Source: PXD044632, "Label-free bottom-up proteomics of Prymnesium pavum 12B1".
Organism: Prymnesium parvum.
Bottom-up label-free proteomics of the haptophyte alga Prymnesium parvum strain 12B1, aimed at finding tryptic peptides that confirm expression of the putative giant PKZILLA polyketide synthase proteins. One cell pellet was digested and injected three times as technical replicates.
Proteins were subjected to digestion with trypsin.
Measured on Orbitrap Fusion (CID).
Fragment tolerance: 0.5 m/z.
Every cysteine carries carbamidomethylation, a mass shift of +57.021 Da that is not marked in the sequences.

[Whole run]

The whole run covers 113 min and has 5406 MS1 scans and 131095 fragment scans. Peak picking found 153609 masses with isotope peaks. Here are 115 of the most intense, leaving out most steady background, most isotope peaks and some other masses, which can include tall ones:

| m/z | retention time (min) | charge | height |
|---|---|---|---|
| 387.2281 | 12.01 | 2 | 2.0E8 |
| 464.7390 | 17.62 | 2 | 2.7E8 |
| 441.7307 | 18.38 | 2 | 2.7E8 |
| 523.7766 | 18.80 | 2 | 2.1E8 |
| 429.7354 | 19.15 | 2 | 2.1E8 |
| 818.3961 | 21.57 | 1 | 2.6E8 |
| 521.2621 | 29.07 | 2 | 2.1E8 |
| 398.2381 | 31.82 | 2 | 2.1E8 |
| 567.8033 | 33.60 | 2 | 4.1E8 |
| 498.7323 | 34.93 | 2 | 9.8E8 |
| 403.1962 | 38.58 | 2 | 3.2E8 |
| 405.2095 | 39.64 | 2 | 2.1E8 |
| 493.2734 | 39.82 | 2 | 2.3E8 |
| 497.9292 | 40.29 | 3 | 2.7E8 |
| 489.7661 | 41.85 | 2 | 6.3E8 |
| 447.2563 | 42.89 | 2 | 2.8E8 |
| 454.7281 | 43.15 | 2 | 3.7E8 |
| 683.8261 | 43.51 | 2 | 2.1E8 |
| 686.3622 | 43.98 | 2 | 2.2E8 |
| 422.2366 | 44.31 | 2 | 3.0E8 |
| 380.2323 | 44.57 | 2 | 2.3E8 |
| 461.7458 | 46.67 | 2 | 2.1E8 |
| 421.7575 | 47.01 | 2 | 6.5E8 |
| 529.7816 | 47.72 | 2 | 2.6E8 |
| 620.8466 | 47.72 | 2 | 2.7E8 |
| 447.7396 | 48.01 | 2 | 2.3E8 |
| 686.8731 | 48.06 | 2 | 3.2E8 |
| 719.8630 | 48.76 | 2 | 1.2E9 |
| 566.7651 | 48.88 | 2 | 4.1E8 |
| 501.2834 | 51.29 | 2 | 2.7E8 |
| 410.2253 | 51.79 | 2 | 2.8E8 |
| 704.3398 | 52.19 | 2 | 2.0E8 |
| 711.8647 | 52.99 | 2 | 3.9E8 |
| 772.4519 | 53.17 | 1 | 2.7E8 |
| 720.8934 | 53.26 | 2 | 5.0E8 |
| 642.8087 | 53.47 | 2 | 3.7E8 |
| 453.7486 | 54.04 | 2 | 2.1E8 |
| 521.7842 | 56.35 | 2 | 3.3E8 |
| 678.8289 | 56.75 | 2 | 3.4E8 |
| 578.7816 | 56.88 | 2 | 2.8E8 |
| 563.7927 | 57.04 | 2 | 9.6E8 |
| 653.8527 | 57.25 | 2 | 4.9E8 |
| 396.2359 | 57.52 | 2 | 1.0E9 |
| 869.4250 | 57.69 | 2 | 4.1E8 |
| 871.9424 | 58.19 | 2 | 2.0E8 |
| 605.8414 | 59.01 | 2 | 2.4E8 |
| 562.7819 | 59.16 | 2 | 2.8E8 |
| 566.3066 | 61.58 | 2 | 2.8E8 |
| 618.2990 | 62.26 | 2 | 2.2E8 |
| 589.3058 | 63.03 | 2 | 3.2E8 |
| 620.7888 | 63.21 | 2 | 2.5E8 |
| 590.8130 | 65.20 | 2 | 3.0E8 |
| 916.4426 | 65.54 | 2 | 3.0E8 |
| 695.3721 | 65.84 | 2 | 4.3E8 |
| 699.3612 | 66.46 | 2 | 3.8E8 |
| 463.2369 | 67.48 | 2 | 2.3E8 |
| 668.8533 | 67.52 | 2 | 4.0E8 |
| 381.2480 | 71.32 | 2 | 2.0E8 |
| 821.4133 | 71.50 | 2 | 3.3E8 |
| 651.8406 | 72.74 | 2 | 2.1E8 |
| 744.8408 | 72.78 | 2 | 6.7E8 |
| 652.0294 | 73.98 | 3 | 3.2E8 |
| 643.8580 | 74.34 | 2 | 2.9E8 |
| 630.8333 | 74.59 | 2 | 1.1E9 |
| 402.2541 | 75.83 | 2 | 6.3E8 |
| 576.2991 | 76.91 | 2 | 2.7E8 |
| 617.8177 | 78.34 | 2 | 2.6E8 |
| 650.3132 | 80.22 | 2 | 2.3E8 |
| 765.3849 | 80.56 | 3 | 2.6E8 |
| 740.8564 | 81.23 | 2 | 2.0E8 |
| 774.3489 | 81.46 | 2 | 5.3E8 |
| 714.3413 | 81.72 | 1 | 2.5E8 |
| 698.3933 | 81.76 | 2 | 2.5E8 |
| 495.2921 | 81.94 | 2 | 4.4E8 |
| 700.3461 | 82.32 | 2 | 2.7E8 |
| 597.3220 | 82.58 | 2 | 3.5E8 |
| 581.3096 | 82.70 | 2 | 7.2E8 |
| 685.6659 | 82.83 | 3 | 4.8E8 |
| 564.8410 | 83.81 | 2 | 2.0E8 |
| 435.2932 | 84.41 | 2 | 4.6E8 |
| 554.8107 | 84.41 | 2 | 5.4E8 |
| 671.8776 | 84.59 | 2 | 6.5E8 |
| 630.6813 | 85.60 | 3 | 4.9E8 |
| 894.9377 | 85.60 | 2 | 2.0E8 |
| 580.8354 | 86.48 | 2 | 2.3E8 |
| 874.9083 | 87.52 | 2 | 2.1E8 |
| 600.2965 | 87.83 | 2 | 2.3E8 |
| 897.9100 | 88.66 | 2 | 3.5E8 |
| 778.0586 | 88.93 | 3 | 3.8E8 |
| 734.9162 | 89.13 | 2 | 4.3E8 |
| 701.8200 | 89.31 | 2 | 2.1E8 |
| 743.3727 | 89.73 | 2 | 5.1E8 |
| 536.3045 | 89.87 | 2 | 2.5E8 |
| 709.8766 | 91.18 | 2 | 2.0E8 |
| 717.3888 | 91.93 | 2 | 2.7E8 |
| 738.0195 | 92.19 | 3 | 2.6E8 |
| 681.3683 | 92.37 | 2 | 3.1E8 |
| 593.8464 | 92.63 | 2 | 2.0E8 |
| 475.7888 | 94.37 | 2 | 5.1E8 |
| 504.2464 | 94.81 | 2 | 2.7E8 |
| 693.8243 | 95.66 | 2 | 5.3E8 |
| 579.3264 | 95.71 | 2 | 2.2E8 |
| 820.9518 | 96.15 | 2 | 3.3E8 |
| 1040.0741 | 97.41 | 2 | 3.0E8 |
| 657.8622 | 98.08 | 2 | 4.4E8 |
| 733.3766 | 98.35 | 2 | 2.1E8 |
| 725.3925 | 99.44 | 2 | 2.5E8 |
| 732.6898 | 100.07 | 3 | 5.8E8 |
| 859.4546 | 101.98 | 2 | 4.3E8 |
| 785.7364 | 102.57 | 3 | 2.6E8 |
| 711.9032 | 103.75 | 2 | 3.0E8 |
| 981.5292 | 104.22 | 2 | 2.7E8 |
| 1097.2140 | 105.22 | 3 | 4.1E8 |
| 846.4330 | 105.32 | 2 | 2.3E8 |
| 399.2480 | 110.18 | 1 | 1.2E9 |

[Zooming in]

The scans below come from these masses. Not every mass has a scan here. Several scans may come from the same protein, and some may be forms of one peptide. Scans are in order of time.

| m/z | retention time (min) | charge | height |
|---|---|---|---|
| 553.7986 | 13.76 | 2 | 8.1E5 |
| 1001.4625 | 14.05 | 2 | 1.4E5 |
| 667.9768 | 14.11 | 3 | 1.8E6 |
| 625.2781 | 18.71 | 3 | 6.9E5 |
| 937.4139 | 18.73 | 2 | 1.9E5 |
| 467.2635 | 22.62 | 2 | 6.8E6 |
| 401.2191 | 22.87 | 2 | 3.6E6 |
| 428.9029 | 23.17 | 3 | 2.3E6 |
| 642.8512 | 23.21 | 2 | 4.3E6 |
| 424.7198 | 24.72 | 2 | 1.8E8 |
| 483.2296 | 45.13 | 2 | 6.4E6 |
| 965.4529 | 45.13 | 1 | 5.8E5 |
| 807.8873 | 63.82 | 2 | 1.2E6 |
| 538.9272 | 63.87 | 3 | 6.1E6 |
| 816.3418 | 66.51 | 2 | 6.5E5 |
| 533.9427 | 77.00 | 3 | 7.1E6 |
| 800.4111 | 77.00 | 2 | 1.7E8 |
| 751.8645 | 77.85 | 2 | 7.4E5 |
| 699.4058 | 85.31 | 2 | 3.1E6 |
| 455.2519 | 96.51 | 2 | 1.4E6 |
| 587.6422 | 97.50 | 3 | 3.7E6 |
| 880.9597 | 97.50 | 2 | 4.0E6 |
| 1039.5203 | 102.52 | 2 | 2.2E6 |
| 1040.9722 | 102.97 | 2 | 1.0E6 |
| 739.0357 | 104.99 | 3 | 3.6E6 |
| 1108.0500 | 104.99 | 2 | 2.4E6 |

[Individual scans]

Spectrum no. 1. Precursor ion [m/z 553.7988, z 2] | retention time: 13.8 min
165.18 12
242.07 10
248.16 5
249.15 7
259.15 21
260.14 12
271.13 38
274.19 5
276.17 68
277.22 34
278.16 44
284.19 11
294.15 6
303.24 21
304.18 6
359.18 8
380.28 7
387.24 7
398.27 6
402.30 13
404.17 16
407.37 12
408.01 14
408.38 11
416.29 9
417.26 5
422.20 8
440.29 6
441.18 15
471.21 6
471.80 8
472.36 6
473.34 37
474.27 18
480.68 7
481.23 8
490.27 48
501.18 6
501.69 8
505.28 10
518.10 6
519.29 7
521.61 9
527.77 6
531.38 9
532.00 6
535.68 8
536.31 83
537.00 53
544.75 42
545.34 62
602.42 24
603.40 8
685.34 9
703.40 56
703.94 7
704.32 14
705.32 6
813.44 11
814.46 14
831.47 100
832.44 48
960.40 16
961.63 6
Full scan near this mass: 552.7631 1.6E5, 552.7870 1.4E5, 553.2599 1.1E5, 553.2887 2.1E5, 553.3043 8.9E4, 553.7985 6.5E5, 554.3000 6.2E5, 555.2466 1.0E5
Plausible peptides:
1. FQQTEAVRK: 99%
Source protein: ATP-grasp domain-containing protein (AB1Y20_018302, A0AB34JRC0)
Fragment matches: 831.47 -> y7, 276.17 -> b2, 703.40 -> y6, 832.44 -> y7 isotope, 544.75 -> prec-H2O++, 473.34 -> y4, 602.42 -> y5, 259.15 -> b2-NH3, 303.24 -> y2, 404.17 -> b3, 960.40 -> b8, 814.46 -> y7-NH3, 402.30 -> y3, 407.37 -> y7-H2O++, 813.44 -> y7-H2O, 505.28 -> b4, 416.29 -> y7++, 603.40 -> y5 isotope, 387.24 -> b3-NH3, 705.32 -> b6, 248.16 -> a2

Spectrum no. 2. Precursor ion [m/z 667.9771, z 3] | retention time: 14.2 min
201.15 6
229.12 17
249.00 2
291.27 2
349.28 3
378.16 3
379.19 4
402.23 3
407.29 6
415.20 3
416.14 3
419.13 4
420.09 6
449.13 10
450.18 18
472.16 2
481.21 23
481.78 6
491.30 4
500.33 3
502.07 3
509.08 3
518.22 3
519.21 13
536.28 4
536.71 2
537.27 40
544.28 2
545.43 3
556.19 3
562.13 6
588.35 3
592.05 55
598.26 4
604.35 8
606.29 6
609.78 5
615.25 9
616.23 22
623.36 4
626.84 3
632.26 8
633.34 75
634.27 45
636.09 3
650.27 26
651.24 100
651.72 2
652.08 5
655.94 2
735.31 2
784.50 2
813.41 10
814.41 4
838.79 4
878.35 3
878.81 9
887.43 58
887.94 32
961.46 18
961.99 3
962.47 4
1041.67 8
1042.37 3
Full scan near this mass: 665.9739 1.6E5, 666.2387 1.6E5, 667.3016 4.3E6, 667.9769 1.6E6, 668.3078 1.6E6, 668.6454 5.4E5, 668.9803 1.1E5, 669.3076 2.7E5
Plausible peptides:
1. VEPTKNDGAEPEEDESKK: 90%
Source protein: DUF1279 domain-containing protein (AB1Y20_009836, A0AB34K5K1)
Fragment matches: 651.24 -> b6-H2O, 887.43 -> y16++, 592.05 -> y16+++, 481.21 -> y8++, 961.46 -> y8, 229.12 -> b2, 813.41 -> a8, 878.81 -> y16-H2O++ or y16-NH3++, 1041.67 -> b10, 606.29 -> y5, 201.15 -> a2, 609.78 -> y11++, 491.30 -> y4, 588.35 -> y5-H2O, 735.31 -> y6, 784.50 -> b7

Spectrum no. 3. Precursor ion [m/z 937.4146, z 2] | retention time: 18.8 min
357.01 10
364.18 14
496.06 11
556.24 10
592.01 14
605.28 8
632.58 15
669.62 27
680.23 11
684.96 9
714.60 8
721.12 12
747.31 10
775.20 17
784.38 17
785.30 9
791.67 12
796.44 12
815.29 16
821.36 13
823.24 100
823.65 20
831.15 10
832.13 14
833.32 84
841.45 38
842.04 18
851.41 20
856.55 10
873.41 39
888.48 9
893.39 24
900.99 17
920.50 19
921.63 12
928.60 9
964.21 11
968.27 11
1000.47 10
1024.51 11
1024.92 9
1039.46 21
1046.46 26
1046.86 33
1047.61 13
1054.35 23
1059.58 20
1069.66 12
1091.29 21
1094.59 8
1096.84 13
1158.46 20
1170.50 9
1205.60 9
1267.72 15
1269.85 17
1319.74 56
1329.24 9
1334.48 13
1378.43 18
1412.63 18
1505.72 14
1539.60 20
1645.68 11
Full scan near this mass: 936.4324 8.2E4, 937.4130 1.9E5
Plausible peptides:
1. VEPTKNDGAEPEEDESK: 99%
Source protein: DUF1279 domain-containing protein (AB1Y20_009836, A0AB34K5K1)
Fragment matches: 823.24 -> y15++ or b8-H2O, 833.32 -> y7, 1319.74 -> y12, 841.45 -> b8, 669.62 -> b6, 775.20 -> y14++, 784.38 -> b7, 815.29 -> y7-H2O, 1267.72 -> b12, 1645.68 -> y15, 1024.51 -> b10-NH3, 928.60 -> prec-H2O++, 785.30 -> b7 isotope, 1205.60 -> y11

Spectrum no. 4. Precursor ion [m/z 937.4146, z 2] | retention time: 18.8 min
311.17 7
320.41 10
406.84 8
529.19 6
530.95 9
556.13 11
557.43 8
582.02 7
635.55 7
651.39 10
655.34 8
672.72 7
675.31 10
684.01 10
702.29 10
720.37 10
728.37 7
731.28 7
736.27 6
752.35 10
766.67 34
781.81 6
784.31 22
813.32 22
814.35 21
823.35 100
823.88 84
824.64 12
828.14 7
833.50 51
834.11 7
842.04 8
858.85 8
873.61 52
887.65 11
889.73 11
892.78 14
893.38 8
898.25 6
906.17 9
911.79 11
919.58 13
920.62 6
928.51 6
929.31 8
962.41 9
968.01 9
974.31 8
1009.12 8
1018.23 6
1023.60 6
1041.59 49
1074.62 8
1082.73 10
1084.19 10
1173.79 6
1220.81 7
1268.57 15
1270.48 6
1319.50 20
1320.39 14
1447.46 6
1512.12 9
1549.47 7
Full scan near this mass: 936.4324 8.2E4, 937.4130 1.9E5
The same precursor as scan 3 and at about the same time. The peaks in common include that scan's b7, y7 and y12.
Plausible peptides:
1. VEPTKNDGAEPEEDESK: 99%
Source protein: DUF1279 domain-containing protein (AB1Y20_009836, A0AB34K5K1)
Fragment matches: 823.35 -> y15++ or b8-H2O, 833.50 -> y7, 1041.59 -> b10, 784.31 -> b7, 1319.50 -> y12, 1320.39 -> y12 isotope, 651.39 -> b6-H2O, 962.41 -> y8, 1023.60 -> b10-H2O, 928.51 -> prec-H2O++, 736.27 -> y6, 1447.46 -> y13

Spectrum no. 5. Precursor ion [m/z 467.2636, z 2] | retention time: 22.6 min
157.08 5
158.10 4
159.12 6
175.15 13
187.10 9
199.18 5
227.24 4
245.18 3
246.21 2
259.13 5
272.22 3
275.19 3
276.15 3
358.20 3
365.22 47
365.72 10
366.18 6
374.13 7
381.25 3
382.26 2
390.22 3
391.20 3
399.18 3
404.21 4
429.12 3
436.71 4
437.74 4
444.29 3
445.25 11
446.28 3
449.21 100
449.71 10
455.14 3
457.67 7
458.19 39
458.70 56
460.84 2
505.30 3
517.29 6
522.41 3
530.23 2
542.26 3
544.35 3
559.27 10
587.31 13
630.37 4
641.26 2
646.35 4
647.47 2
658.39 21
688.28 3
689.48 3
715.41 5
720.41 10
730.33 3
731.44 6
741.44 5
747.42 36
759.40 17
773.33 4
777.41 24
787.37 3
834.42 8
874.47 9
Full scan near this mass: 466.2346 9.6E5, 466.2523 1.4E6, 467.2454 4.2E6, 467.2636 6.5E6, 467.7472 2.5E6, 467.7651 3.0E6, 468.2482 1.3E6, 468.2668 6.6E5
Plausible peptides:
1. RGPTFVTR: 95%
Source protein: GDP-mannose 4,6-dehydratase (AB1Y20_007264, A0AB34IUS4)
Fragment matches: 458.70 -> prec-H2O++, 777.41 -> y7, 658.39 -> b6, 759.40 -> b7, 175.15 -> y1, 559.27 -> b5, 720.41 -> y6, 731.44 -> a7, 259.13 -> y2-NH3, 741.44 -> b7-H2O, 157.08 -> y1-H2O, 630.37 -> a6, 276.15 -> y2, 358.20 -> y3-NH3, 505.30 -> y4-NH3, 542.26 -> b5-NH3, 641.26 -> b6-NH3

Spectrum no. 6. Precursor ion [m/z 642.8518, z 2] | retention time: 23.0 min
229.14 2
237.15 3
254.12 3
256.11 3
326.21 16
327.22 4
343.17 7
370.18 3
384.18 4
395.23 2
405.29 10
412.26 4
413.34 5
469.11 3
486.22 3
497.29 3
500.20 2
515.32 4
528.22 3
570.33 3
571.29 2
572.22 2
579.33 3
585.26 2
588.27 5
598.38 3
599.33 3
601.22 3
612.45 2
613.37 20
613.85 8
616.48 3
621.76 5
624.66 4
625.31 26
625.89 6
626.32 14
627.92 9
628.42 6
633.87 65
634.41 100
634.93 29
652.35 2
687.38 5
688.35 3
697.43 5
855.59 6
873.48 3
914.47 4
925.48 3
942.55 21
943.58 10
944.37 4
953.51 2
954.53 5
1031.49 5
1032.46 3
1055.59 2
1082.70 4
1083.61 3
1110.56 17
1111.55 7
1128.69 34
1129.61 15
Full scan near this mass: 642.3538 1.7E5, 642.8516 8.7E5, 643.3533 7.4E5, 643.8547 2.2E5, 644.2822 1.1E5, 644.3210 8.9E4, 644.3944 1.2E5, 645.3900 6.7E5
Plausible peptides:
1. RPSASVVSASPAR: 99%
Source protein: ATP-grasp domain-containing protein (AB1Y20_018302, A0AB34JRC0)
Fragment matches: 633.87 -> prec-H2O++, 1128.69 -> y12, 942.55 -> b10, 1110.56 -> b12, 326.21 -> y3-NH3, 1129.61 -> y12 isotope, 943.58 -> b10 isotope, 343.17 -> y3, 697.43 -> b7, 588.27 -> y6, 1031.49 -> y11, 687.38 -> y7, 254.12 -> b2, 598.38 -> b6, 237.15 -> b2-NH3, 925.48 -> b10-NH3, 688.35 -> y7 isotope, 873.48 -> y9, 1032.46 -> y11 isotope, 395.23 -> b4-NH3, 229.14 -> y2-NH3

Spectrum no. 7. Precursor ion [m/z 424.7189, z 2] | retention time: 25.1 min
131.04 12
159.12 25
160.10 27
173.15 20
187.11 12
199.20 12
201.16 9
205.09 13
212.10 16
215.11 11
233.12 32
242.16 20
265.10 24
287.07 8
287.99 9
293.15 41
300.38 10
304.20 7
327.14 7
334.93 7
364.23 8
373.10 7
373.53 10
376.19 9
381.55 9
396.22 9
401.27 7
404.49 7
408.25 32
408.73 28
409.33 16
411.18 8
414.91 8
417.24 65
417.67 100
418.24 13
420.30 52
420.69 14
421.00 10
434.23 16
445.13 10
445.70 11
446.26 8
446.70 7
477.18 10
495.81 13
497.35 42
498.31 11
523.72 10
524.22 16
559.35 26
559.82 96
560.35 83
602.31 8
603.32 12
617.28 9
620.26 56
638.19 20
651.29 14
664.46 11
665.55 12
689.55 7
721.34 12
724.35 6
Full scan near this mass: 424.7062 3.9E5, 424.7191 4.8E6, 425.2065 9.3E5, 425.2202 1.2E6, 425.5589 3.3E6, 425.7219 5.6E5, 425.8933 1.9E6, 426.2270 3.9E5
Plausible peptides: none found

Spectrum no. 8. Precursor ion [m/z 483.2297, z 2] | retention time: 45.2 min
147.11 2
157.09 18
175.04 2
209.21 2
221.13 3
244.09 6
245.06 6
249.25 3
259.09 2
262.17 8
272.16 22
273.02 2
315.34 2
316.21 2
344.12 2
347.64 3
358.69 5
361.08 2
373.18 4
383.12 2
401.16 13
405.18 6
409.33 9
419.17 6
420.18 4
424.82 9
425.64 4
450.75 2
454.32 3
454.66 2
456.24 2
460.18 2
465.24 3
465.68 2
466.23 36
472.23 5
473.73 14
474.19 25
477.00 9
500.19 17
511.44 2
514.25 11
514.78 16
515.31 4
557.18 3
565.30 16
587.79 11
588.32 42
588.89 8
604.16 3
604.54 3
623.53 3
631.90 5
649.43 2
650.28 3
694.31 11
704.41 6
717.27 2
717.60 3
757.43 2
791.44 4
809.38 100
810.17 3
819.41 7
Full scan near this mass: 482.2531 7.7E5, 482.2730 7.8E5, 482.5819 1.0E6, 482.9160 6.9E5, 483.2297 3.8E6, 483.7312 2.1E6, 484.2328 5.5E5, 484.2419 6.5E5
Plausible peptides:
1. GVDEVGFDK: 99%
Source protein: GDP-mannose 4,6-dehydratase (AB1Y20_007264, A0AB34IUS4)
Fragment matches: 809.38 -> y7, 466.23 -> y4, 474.19 -> prec-H2O++, 272.16 -> b3, 157.09 -> b2, 500.19 -> b5, 565.30 -> y5, 401.16 -> b4, 694.31 -> y6, 409.33 -> y3, 262.17 -> y2, 819.41 -> b8, 405.18 -> y7++, 704.41 -> b7, 472.23 -> a5, 373.18 -> a4, 347.64 -> y6++, 557.18 -> b6, 383.12 -> b4-H2O, 147.11 -> y1

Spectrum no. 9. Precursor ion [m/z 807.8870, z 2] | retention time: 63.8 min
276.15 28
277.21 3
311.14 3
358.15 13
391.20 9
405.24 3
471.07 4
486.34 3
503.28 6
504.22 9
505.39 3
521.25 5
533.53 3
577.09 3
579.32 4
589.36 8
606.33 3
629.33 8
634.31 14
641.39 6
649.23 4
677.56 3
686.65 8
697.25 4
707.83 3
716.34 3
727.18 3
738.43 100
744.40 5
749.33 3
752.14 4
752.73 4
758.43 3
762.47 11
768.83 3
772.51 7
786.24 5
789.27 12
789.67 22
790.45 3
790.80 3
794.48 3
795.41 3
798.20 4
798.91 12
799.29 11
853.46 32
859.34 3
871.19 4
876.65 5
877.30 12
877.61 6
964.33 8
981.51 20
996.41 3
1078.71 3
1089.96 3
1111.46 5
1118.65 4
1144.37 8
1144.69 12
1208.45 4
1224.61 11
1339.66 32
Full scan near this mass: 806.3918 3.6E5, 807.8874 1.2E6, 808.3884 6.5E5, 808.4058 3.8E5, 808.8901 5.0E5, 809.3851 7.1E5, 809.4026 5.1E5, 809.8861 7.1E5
Plausible peptides:
1. IEDLYQDPHLDTR: 99%
Source protein: GDP-mannose 4,6-dehydratase (AB1Y20_007264, A0AB34IUS4)
Fragment matches: 738.43 -> y6, 853.46 -> y7, 1339.66 -> b11, 276.15 -> y2, 981.51 -> y8, 634.31 -> b5, 358.15 -> b3, 1144.69 -> y9, 877.30 -> b7, 798.91 -> prec-H2O++, 762.47 -> b6, 1224.61 -> b10, 391.20 -> y3, 504.22 -> y4, 629.33 -> y10++, 641.39 -> y5, 744.40 -> b6-H2O, 1111.46 -> b9, 859.34 -> b7-H2O, 606.33 -> a5, 505.39 -> y4 isotope, 486.34 -> y4-H2O

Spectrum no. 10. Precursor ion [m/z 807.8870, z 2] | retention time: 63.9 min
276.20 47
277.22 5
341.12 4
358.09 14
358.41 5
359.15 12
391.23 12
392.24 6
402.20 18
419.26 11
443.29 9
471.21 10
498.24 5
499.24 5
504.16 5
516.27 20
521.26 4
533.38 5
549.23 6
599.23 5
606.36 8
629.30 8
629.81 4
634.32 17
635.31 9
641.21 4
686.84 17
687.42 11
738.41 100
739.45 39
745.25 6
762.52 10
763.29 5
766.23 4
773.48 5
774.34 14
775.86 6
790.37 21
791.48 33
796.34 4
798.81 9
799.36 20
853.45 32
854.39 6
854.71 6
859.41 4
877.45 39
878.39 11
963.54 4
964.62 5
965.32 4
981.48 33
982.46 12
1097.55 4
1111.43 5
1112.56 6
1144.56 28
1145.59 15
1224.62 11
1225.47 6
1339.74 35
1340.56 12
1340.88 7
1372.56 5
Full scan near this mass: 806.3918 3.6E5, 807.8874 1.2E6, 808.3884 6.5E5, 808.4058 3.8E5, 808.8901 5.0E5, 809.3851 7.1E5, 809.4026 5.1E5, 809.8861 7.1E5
The same precursor as scan 9 and at about the same time. Recurring here: that scan's y2, y3, y4, y6, y7, y8, y9 and y10++.
Plausible peptides:
1. IEDLYQDPHLDTR: 99%
Source protein: GDP-mannose 4,6-dehydratase (AB1Y20_007264, A0AB34IUS4)
Fragment matches: 738.41 -> y6, 276.20 -> y2, 739.45 -> y6 isotope, 877.45 -> b7, 1339.74 -> b11, 981.48 -> y8, 853.45 -> y7, 1144.56 -> y9, 686.84 -> y11++, 634.32 -> b5, 1145.59 -> y9 isotope, 358.09 -> b3, 1340.56 -> b11 isotope, 982.46 -> y8 isotope, 391.23 -> y3, 878.39 -> b7 isotope, 1224.62 -> b10, 471.21 -> b4, 762.52 -> b6, 443.29 -> a4, 798.81 -> prec-H2O++, 635.31 -> b5 isotope, 629.30 -> y10++, 606.36 -> a5, 1225.47 -> b10 isotope, 854.39 -> y7 isotope, 1111.43 -> b9, 504.16 -> y4, 1372.56 -> y11, 341.12 -> b3-NH3, 963.54 -> y8-H2O, 859.41 -> b7-H2O

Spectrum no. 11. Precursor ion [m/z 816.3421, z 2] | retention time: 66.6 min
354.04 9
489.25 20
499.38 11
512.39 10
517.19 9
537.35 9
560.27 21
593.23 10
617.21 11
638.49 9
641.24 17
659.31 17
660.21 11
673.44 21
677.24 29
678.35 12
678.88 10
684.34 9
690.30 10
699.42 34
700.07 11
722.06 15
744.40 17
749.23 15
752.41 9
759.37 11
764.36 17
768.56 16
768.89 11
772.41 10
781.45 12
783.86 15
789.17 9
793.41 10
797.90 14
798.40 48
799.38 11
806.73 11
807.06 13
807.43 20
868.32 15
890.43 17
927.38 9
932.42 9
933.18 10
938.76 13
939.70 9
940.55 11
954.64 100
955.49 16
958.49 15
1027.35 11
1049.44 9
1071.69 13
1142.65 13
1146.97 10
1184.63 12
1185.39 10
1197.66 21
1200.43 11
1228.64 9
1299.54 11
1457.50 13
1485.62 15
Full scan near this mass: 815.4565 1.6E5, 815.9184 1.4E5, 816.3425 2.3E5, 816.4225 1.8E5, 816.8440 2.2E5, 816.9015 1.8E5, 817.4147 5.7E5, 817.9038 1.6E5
Plausible peptides:
1. GMQDCLYM(ox)GNIDAK: 90%
Source protein: GDP-mannose 4,6-dehydratase (AB1Y20_007264, A0AB34IUS4)
Fragment matches: 677.24 -> a6, 560.27 -> y5, 807.43 -> prec-H2O++, 764.36 -> y7, 868.32 -> b7, 1485.62 -> b13, 617.21 -> y6, 1299.54 -> b11, 1200.43 -> y10, 927.38 -> y8

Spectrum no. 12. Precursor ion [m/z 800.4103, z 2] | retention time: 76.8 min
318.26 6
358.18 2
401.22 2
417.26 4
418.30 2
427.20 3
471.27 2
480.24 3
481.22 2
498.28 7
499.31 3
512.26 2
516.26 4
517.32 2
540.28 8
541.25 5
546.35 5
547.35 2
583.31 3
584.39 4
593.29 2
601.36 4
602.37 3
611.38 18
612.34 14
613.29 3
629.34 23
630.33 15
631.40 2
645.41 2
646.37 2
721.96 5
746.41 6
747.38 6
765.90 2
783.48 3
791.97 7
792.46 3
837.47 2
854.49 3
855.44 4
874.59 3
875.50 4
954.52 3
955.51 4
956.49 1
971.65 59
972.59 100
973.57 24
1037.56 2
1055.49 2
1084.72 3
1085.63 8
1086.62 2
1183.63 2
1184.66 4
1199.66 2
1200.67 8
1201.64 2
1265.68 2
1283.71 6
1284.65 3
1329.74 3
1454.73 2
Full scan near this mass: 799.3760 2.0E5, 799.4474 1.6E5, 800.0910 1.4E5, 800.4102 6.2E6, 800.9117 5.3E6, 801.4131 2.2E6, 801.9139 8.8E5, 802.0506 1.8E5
Plausible peptides:
1. ASIEDLPGATVEVGNK: 99%
Source protein: Uncharacterized protein (AB1Y20_018575, A0AB34JQB4)
Fragment matches: 971.65 -> y10, 629.34 -> b6, 611.38 -> b6-H2O, 498.28 -> b5-H2O, 318.26 -> y3, 746.41 -> y7, 546.35 -> y5, 601.36 -> a6, 417.26 -> y4, 516.26 -> b5, 955.51 -> b10, 1084.72 -> y11, 499.31 -> b5-H2O isotope, 854.49 -> b9, 783.48 -> b8, 874.59 -> y9, 954.52 -> y10-NH3, 645.41 -> y6, 547.35 -> y5 isotope, 1199.66 -> y12, 401.22 -> b4, 418.30 -> y4 isotope, 1183.63 -> b12, 956.49 -> b10 isotope

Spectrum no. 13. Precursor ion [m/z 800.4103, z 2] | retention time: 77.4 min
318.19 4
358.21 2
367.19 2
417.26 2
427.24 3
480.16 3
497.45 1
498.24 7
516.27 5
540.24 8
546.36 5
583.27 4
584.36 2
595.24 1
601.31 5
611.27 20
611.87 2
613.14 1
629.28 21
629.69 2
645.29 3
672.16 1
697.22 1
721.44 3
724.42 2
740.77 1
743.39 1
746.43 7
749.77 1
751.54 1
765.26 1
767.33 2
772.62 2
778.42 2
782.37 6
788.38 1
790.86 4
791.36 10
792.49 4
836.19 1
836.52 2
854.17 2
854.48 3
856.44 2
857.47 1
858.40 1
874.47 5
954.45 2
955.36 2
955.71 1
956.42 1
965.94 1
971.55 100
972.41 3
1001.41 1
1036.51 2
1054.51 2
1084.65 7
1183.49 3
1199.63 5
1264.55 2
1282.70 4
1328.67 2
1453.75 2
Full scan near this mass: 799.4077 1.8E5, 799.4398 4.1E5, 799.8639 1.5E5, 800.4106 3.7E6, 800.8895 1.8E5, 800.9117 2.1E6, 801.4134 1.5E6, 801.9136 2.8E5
The same precursor as scan 12. Recurring here: that scan's y4, y5, y6, y7, y9, y10, y11 and y12.
Plausible peptides:
1. ASIEDLPGATVEVGNK: 99%
Source protein: Uncharacterized protein (AB1Y20_018575, A0AB34JQB4)
Fragment matches: 971.55 -> y10, 629.28 -> b6, 611.27 -> b6-H2O, 791.36 -> prec-H2O++, 746.43 -> y7, 498.24 -> b5-H2O, 1084.65 -> y11, 601.31 -> a6, 516.27 -> b5, 546.36 -> y5, 1199.63 -> y12, 874.47 -> y9, 318.19 -> y3, 1282.70 -> b13, 645.29 -> y6, 721.44 -> y14++, 1183.49 -> b12, 972.41 -> y10 isotope, 854.48 -> b9, 1054.51 -> b11, 1264.55 -> b13-H2O, 417.26 -> y4, 1036.51 -> b11-H2O, 1328.67 -> y13, 1453.75 -> b15

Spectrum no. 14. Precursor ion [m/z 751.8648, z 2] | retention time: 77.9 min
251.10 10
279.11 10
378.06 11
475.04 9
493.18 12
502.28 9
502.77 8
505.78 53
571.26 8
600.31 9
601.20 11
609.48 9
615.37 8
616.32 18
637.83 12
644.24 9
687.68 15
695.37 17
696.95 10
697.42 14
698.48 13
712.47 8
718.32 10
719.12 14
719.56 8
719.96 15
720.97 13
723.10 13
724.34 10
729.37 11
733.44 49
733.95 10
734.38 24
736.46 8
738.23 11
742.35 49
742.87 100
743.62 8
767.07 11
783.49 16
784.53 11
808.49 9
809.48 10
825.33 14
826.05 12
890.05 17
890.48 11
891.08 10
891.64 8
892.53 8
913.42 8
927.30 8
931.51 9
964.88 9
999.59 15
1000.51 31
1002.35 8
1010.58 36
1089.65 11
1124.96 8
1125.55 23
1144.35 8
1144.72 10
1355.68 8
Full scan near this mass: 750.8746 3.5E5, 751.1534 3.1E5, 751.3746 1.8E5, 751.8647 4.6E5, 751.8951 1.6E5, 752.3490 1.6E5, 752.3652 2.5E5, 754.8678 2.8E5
Plausible peptides:
1. MFVDPPAESGLPSR: 99%
Source protein: adenine phosphoribosyltransferase (AB1Y20_000672, A0AB34K9S2)
Fragment matches: 742.87 -> prec-H2O++, 505.78 -> y10++, 1010.58 -> y10, 1125.55 -> y11, 616.32 -> y6, 493.18 -> b4, 378.06 -> b3, 279.11 -> b2, 251.10 -> a2, 913.42 -> y9

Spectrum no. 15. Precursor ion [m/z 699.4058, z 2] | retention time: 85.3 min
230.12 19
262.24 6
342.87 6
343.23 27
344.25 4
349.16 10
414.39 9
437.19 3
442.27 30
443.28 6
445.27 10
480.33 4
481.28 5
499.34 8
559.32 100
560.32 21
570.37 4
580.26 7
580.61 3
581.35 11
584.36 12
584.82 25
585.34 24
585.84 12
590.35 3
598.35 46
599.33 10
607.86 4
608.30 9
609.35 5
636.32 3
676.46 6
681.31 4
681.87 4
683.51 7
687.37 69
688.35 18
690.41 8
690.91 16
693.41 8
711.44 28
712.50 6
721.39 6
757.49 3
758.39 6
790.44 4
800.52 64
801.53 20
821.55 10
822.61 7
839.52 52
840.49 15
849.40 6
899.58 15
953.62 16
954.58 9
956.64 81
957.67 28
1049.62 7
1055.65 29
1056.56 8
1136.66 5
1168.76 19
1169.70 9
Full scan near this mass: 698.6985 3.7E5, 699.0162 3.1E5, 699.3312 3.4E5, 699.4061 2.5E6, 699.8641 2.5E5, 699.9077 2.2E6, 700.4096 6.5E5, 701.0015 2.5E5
Plausible peptides:
1. TQLVGVLQPLSSR: 99%
Source protein: Uncharacterized protein (AB1Y20_014788, A0AB34IBP6)
Fragment matches: 559.32 -> y5, 956.64 -> y9, 687.37 -> y6, 800.52 -> y7, 839.52 -> b8, 598.35 -> b6, 442.27 -> b4, 1055.65 -> y10, 957.67 -> y9 isotope, 711.44 -> b7, 343.23 -> b3, 584.82 -> y11++, 560.32 -> y5 isotope, 801.53 -> y7 isotope, 230.12 -> b2, 1168.76 -> y11, 688.35 -> y6 isotope, 899.58 -> y8, 840.49 -> b8 isotope, 581.35 -> b6-NH3, 349.16 -> y3, 821.55 -> b8-H2O, 599.33 -> b6 isotope, 445.27 -> y4-NH3, 1169.70 -> y11 isotope, 1056.56 -> y10 isotope, 690.41 -> prec-H2O++, 499.34 -> b5, 693.41 -> b7-H2O, 683.51 -> a7, 1049.62 -> b10, 262.24 -> y2, 712.50 -> b7 isotope, 443.28 -> b4 isotope, 481.28 -> b5-H2O, 1136.66 -> b11, 570.37 -> a6

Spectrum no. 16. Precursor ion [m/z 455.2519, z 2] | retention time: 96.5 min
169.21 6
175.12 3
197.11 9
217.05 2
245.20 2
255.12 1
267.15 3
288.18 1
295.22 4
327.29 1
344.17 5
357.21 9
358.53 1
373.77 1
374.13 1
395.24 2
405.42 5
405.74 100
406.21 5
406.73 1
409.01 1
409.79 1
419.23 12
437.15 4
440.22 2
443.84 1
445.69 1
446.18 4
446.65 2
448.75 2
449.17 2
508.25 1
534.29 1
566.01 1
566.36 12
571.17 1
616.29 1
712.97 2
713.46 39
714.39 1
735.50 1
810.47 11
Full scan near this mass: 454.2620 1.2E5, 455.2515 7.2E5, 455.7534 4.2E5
Plausible peptides:
1. VPFFMLR: 99%
Source protein: adenine phosphoribosyltransferase (AB1Y20_000672, A0AB34K9S2)
Fragment matches: 405.74 -> y6++, 713.46 -> y5, 419.23 -> y3, 566.36 -> y4, 810.47 -> y6, 197.11 -> b2, 357.21 -> y5++, 169.21 -> a2, 344.17 -> b3, 446.18 -> prec-H2O++, 175.12 -> y1, 714.39 -> y5 isotope

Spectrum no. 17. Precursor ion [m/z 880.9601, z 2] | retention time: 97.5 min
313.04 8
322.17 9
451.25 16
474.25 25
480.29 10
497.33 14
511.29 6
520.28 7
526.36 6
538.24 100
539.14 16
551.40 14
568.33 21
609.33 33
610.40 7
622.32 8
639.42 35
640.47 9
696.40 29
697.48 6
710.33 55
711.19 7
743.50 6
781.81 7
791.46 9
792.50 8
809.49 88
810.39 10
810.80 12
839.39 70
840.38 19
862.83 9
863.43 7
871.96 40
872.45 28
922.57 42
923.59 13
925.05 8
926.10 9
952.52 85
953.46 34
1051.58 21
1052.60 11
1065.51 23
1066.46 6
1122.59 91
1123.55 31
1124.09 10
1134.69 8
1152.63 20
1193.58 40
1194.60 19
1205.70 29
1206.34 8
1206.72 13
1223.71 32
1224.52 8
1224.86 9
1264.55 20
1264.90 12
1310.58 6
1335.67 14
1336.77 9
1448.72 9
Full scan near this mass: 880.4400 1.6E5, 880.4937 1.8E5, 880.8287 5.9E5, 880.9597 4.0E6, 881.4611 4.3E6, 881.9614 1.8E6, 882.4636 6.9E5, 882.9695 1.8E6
Plausible peptides:
1. AQILAAAGIIETASEM(ox)R: 99%
Source protein: Uncharacterized protein (AB1Y20_018575, A0AB34JQB4)
Fragment matches: 538.24 -> y4, 1122.59 -> y10, 809.49 -> b9, 952.52 -> y8, 839.39 -> y7, 710.33 -> y6, 922.57 -> b10, 871.96 -> prec-H2O++, 1193.58 -> y11, 639.42 -> b7, 953.46 -> y8 isotope, 609.33 -> y5, 1223.71 -> b13, 1123.55 -> y10 isotope, 696.40 -> b8, 1205.70 -> b13-H2O, 1065.51 -> y9, 568.33 -> b6, 1051.58 -> b11, 1152.63 -> b12, 1264.55 -> y12, 840.38 -> y7 isotope, 1194.60 -> y11 isotope, 451.25 -> y3, 539.14 -> y4 isotope, 497.33 -> b5, 1335.67 -> y13, 551.40 -> b6-NH3, 923.59 -> b10 isotope, 1052.60 -> b11 isotope, 810.39 -> b9 isotope, 480.29 -> b5-NH3, 791.46 -> b9-H2O, 322.17 -> y2, 1336.77 -> y13 isotope, 640.47 -> b7 isotope, 1448.72 -> y14, 622.32 -> b7-NH3, 1224.52 -> b13 isotope, 313.04 -> b3, 1134.69 -> b12-H2O, 610.40 -> y5 isotope, 711.19 -> y6 isotope, 520.28 -> y4-H2O, 697.48 -> b8 isotope, 1066.46 -> y9 isotope, 1310.58 -> b14

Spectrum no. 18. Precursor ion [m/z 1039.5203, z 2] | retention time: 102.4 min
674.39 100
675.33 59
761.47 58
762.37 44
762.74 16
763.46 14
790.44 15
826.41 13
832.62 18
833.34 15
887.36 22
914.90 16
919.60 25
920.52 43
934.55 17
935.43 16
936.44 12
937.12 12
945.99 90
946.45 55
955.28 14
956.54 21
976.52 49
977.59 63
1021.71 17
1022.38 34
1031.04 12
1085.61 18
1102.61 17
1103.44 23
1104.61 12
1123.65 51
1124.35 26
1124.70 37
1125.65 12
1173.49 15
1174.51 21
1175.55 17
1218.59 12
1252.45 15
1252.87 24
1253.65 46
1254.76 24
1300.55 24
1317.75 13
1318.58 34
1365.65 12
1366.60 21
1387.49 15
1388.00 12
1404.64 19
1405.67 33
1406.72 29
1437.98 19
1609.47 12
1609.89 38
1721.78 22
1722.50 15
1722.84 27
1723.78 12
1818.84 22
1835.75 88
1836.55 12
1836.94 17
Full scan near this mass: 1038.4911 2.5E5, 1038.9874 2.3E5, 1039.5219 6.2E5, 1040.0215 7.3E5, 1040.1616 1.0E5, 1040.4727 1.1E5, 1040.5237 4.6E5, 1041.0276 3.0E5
Plausible peptides:
1. STPAIGDALEFGSASPGYLPK: 99%
Source protein: Uncharacterized protein (AB1Y20_014788, A0AB34IBP6)
Fragment matches: 674.39 -> y6, 945.99 -> y19++, 761.47 -> y7, 1123.65 -> y11, 976.52 -> y10, 919.60 -> y9, 1721.78 -> b18 or y17, 1404.64 -> b15, 832.62 -> y8, 1102.61 -> b11, 826.41 -> b9, 1317.75 -> b14, 1365.65 -> y13

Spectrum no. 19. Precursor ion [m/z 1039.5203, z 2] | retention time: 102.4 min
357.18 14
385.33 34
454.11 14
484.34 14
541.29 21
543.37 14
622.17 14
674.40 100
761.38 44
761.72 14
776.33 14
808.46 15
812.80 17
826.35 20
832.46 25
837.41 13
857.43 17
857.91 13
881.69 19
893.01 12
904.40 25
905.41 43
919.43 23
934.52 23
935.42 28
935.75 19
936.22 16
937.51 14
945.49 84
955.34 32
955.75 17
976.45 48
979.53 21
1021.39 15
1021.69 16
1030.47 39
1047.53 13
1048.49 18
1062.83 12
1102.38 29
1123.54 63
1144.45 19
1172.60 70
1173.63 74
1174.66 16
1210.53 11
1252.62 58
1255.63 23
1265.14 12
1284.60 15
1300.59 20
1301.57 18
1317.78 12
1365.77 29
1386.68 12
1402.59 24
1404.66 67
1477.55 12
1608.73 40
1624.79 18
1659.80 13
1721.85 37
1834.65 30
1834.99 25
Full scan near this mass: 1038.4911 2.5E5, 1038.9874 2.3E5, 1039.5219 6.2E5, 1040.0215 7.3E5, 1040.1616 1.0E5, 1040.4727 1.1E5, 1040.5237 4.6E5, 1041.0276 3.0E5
The same precursor as scan 18 and at about the same time. Recurring here: that scan's y6, y7, y8, y9, y10, y11, y13 and y19++.
Plausible peptides:
1. STPAIGDALEFGSASPGYLPK: 99%
Source protein: Uncharacterized protein (AB1Y20_014788, A0AB34IBP6)
Fragment matches: 674.40 -> y6, 945.49 -> y19++, 1404.66 -> b15, 1123.54 -> y11, 1252.62 -> y12, 976.45 -> y10, 761.38 -> y7, 1608.73 -> y16, 1030.47 -> prec-H2O++, 1721.85 -> y17, 955.34 -> b10, 1102.38 -> b11, 1365.77 -> y13, 1834.99 -> b19, 832.46 -> y8, 919.43 -> y9, 826.35 -> b9, 808.46 -> b9-H2O, 357.18 -> b4 or y3, 776.33 -> y15++, 937.51 -> b10-H2O, 1386.68 -> b15-H2O

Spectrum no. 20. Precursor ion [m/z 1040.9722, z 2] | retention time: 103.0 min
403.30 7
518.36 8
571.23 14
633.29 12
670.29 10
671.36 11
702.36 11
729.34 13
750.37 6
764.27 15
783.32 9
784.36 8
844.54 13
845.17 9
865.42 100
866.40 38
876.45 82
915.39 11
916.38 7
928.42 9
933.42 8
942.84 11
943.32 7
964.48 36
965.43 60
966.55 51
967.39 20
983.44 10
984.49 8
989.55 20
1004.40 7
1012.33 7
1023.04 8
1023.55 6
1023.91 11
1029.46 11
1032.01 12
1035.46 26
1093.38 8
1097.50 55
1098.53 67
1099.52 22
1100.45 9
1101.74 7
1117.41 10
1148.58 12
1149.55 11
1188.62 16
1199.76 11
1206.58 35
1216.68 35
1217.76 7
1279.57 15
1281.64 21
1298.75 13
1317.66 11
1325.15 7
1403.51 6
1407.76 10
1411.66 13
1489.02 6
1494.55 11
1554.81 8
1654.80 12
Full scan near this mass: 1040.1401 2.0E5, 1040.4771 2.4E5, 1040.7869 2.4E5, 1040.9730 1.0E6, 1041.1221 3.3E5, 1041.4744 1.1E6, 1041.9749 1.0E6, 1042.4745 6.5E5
Plausible peptides:
1. AGLNACSQMLAVTMDDVER: 99%
Source protein: ATP-grasp domain-containing protein (AB1Y20_018302, A0AB34JRC0)
Fragment matches: 865.42 -> y7, 866.40 -> y7 isotope, 964.48 -> y8, 1216.68 -> b12, 1035.46 -> y9, 1188.62 -> a12, 1279.57 -> y11, 764.27 -> y6, 1148.58 -> y10, 1032.01 -> prec-H2O++, 633.29 -> y5, 1654.80 -> y14, 915.39 -> b9-H2O, 1029.46 -> b10-NH3, 1317.66 -> b13, 1149.55 -> y10 isotope, 1117.41 -> b11, 1407.76 -> y12, 933.42 -> b9, 1217.76 -> b12 isotope, 403.30 -> y3

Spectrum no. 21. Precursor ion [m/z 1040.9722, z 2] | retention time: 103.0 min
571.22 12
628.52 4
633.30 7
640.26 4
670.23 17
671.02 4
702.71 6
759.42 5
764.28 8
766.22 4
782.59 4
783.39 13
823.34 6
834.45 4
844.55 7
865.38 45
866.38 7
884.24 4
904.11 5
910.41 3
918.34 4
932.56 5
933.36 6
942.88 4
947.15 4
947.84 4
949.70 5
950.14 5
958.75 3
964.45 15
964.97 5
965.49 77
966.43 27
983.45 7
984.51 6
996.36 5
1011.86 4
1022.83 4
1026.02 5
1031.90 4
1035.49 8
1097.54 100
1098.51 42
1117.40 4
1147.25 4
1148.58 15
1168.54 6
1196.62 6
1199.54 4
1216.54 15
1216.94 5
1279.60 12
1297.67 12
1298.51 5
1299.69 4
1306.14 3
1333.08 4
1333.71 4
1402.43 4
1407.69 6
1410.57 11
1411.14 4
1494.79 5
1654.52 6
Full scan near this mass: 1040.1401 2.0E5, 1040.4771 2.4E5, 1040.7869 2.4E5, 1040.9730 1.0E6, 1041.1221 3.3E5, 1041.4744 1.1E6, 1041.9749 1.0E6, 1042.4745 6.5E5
The same precursor as scan 20 and at about the same time. Recurring here: that scan's y5, y6, y7, y8, y9, y10, y11 and y12.
Plausible peptides:
1. AGLNACSQMLAVTMDDVER: 99%
Source protein: ATP-grasp domain-containing protein (AB1Y20_018302, A0AB34JRC0)
Fragment matches: 865.38 -> y7, 1148.58 -> y10, 1216.54 -> b12, 964.45 -> y8, 1279.60 -> y11, 764.28 -> y6, 1035.49 -> y9, 866.38 -> y7 isotope, 633.30 -> y5, 933.36 -> b9, 1407.69 -> y12, 1494.79 -> y13, 1117.40 -> b11, 1199.54 -> b12-NH3, 640.26 -> y11++

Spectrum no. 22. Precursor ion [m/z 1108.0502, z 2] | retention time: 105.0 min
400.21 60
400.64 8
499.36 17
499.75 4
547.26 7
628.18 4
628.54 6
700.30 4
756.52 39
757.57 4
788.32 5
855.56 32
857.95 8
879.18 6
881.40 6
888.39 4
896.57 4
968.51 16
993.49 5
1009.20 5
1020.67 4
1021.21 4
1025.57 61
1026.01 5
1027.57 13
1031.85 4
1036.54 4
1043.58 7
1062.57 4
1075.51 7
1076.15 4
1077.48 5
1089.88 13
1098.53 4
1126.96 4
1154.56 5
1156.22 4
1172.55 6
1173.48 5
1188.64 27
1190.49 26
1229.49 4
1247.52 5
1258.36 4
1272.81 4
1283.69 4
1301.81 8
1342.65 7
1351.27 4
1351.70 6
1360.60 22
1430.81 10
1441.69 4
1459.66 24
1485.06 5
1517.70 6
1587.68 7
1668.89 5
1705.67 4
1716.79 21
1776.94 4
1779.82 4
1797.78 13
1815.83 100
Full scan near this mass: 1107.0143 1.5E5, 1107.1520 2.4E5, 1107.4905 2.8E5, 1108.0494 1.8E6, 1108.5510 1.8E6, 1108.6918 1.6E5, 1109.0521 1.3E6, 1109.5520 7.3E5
Plausible peptides:
1. FYQASTSELYGLVQEVPQR: 99%
Source protein: GDP-mannose 4,6-dehydratase (AB1Y20_007264, A0AB34IUS4)
Fragment matches: 1815.83 -> b16, 1025.57 -> y9, 400.21 -> y3, 756.52 -> y6, 855.56 -> y7, 1188.64 -> y10, 1190.49 -> b10, 1459.66 -> b13, 1360.60 -> b12, 1716.79 -> b15, 499.36 -> y4, 968.51 -> y8, 1797.78 -> b16-H2O, 1027.57 -> b9, 1430.81 -> y12, 1301.81 -> y11, 1587.68 -> b14, 1342.65 -> b12-H2O, 1517.70 -> y13, 1172.55 -> b10-H2O, 1247.52 -> b11, 757.57 -> y6 isotope, 1229.49 -> b11-H2O, 1441.69 -> b13-H2O, 1776.94 -> y16, 1283.69 -> y11-H2O

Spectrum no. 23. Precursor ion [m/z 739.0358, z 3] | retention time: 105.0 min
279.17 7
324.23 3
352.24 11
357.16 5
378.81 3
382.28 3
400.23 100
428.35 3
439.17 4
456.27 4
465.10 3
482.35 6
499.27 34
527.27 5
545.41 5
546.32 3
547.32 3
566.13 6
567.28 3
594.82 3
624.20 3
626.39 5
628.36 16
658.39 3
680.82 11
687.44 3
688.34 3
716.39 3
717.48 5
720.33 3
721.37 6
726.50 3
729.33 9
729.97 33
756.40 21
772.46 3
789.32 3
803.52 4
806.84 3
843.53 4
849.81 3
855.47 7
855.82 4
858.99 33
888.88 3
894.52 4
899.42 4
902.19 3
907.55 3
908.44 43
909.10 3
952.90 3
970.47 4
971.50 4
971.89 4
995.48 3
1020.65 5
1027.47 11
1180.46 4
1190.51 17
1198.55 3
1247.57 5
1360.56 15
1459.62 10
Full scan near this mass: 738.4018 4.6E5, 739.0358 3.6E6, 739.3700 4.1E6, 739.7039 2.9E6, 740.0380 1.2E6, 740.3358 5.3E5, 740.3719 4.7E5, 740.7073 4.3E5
The same neutral mass as scan 22, at another charge and at about the same time. The peaks in common include that scan's b10, b11, b12, b13, y3, y4, y6 and y7.
Plausible peptides:
1. FYQASTSELYGLVQEVPQR: 99%
Source protein: GDP-mannose 4,6-dehydratase (AB1Y20_007264, A0AB34IUS4)
Fragment matches: 400.23 -> y3, 908.44 -> b16++, 499.27 -> y4, 858.99 -> b15++, 729.97 -> b13++, 756.40 -> y6, 1190.51 -> b10, 628.36 -> y5, 1360.56 -> b12, 1027.47 -> b9, 680.82 -> b12++, 1459.62 -> b13, 855.47 -> y7, 721.37 -> b13-H2O++, 1247.57 -> b11, 899.42 -> b16-H2O++, 439.17 -> b3, 888.88 -> y16++, 428.35 -> y7++, 594.82 -> y10++, 382.28 -> y3-H2O, 952.90 -> y17++, 378.81 -> y6++

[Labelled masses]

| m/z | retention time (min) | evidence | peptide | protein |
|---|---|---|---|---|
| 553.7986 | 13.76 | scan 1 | FQQTEAVRK | ATP-grasp domain-containing protein (A0AB34JRC0) |
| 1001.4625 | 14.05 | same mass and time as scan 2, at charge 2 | VEPTKNDGAEPEEDESKK | DUF1279 domain-containing protein (A0AB34K5K1) |
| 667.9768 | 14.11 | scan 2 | VEPTKNDGAEPEEDESKK | DUF1279 domain-containing protein (A0AB34K5K1) |
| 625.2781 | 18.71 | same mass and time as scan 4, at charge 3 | VEPTKNDGAEPEEDESK | DUF1279 domain-containing protein (A0AB34K5K1) |
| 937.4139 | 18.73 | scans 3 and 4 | VEPTKNDGAEPEEDESK | DUF1279 domain-containing protein (A0AB34K5K1) |
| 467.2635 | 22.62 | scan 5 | RGPTFVTR | GDP-mannose 4,6-dehydratase (A0AB34IUS4) |
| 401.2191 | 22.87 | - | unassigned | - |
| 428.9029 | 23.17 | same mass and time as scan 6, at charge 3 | RPSASVVSASPAR | ATP-grasp domain-containing protein (A0AB34JRC0) |
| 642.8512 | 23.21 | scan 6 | RPSASVVSASPAR | ATP-grasp domain-containing protein (A0AB34JRC0) |
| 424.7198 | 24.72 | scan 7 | unassigned | - |
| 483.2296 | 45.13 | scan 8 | GVDEVGFDK | GDP-mannose 4,6-dehydratase (A0AB34IUS4) |
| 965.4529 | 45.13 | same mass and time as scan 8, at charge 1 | GVDEVGFDK | GDP-mannose 4,6-dehydratase (A0AB34IUS4) |
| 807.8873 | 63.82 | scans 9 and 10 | IEDLYQDPHLDTR | GDP-mannose 4,6-dehydratase (A0AB34IUS4) |
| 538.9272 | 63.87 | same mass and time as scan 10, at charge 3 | IEDLYQDPHLDTR | GDP-mannose 4,6-dehydratase (A0AB34IUS4) |
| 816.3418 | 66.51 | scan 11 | GMQDCLYM(ox)GNIDAK | GDP-mannose 4,6-dehydratase (A0AB34IUS4) |
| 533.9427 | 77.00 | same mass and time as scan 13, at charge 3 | ASIEDLPGATVEVGNK | Uncharacterized protein (A0AB34JQB4) |
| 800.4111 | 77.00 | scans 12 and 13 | ASIEDLPGATVEVGNK | Uncharacterized protein (A0AB34JQB4) |
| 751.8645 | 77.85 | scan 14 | MFVDPPAESGLPSR | adenine phosphoribosyltransferase (A0AB34K9S2) |
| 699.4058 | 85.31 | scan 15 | TQLVGVLQPLSSR | Uncharacterized protein (A0AB34IBP6) |
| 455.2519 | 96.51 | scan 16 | VPFFMLR | adenine phosphoribosyltransferase (A0AB34K9S2) |
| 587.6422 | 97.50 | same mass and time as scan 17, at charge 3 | AQILAAAGIIETASEM(ox)R | Uncharacterized protein (A0AB34JQB4) |
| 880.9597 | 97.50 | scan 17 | AQILAAAGIIETASEM(ox)R | Uncharacterized protein (A0AB34JQB4) |
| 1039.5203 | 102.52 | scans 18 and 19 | STPAIGDALEFGSASPGYLPK | Uncharacterized protein (A0AB34IBP6) |
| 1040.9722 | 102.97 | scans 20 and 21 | AGLNACSQMLAVTMDDVER | ATP-grasp domain-containing protein (A0AB34JRC0) |
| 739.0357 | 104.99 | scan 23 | FYQASTSELYGLVQEVPQR | GDP-mannose 4,6-dehydratase (A0AB34IUS4) |
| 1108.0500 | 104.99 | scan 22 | FYQASTSELYGLVQEVPQR | GDP-mannose 4,6-dehydratase (A0AB34IUS4) |

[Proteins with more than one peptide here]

- Scans 1, 6, 20 and 21: 3 peptides of ATP-grasp domain-containing protein (AB1Y20_018302, A0AB34JRC0). These scans cover residues 53-65 and 280-307 of its 613 residues.
- Scans 2, 3 and 4: 2 peptides of DUF1279 domain-containing protein (AB1Y20_009836, A0AB34K5K1). These scans cover residues 61-78 of its 175 residues.
- Scans 5, 8, 9, 10, 11, 22 and 23: 5 peptides of GDP-mannose 4,6-dehydratase (AB1Y20_007264, A0AB34IUS4). These scans cover residues 61-73, 145-163, 209-216, 228-241 and 299-307 of its 371 residues.
- Scans 12, 13 and 17: 2 peptides of Uncharacterized protein (AB1Y20_018575, A0AB34JQB4). These scans cover residues 32-47 and 126-142 of its 197 residues.
- Scans 14 and 16: 2 peptides of adenine phosphoribosyltransferase (AB1Y20_000672, A0AB34K9S2). These scans cover residues 82-88 and 176-189 of its 229 residues.
- Scans 15, 18 and 19: 2 peptides of Uncharacterized protein (AB1Y20_014788, A0AB34IBP6). These scans cover residues 21-41 and 43-55 of its 144 residues.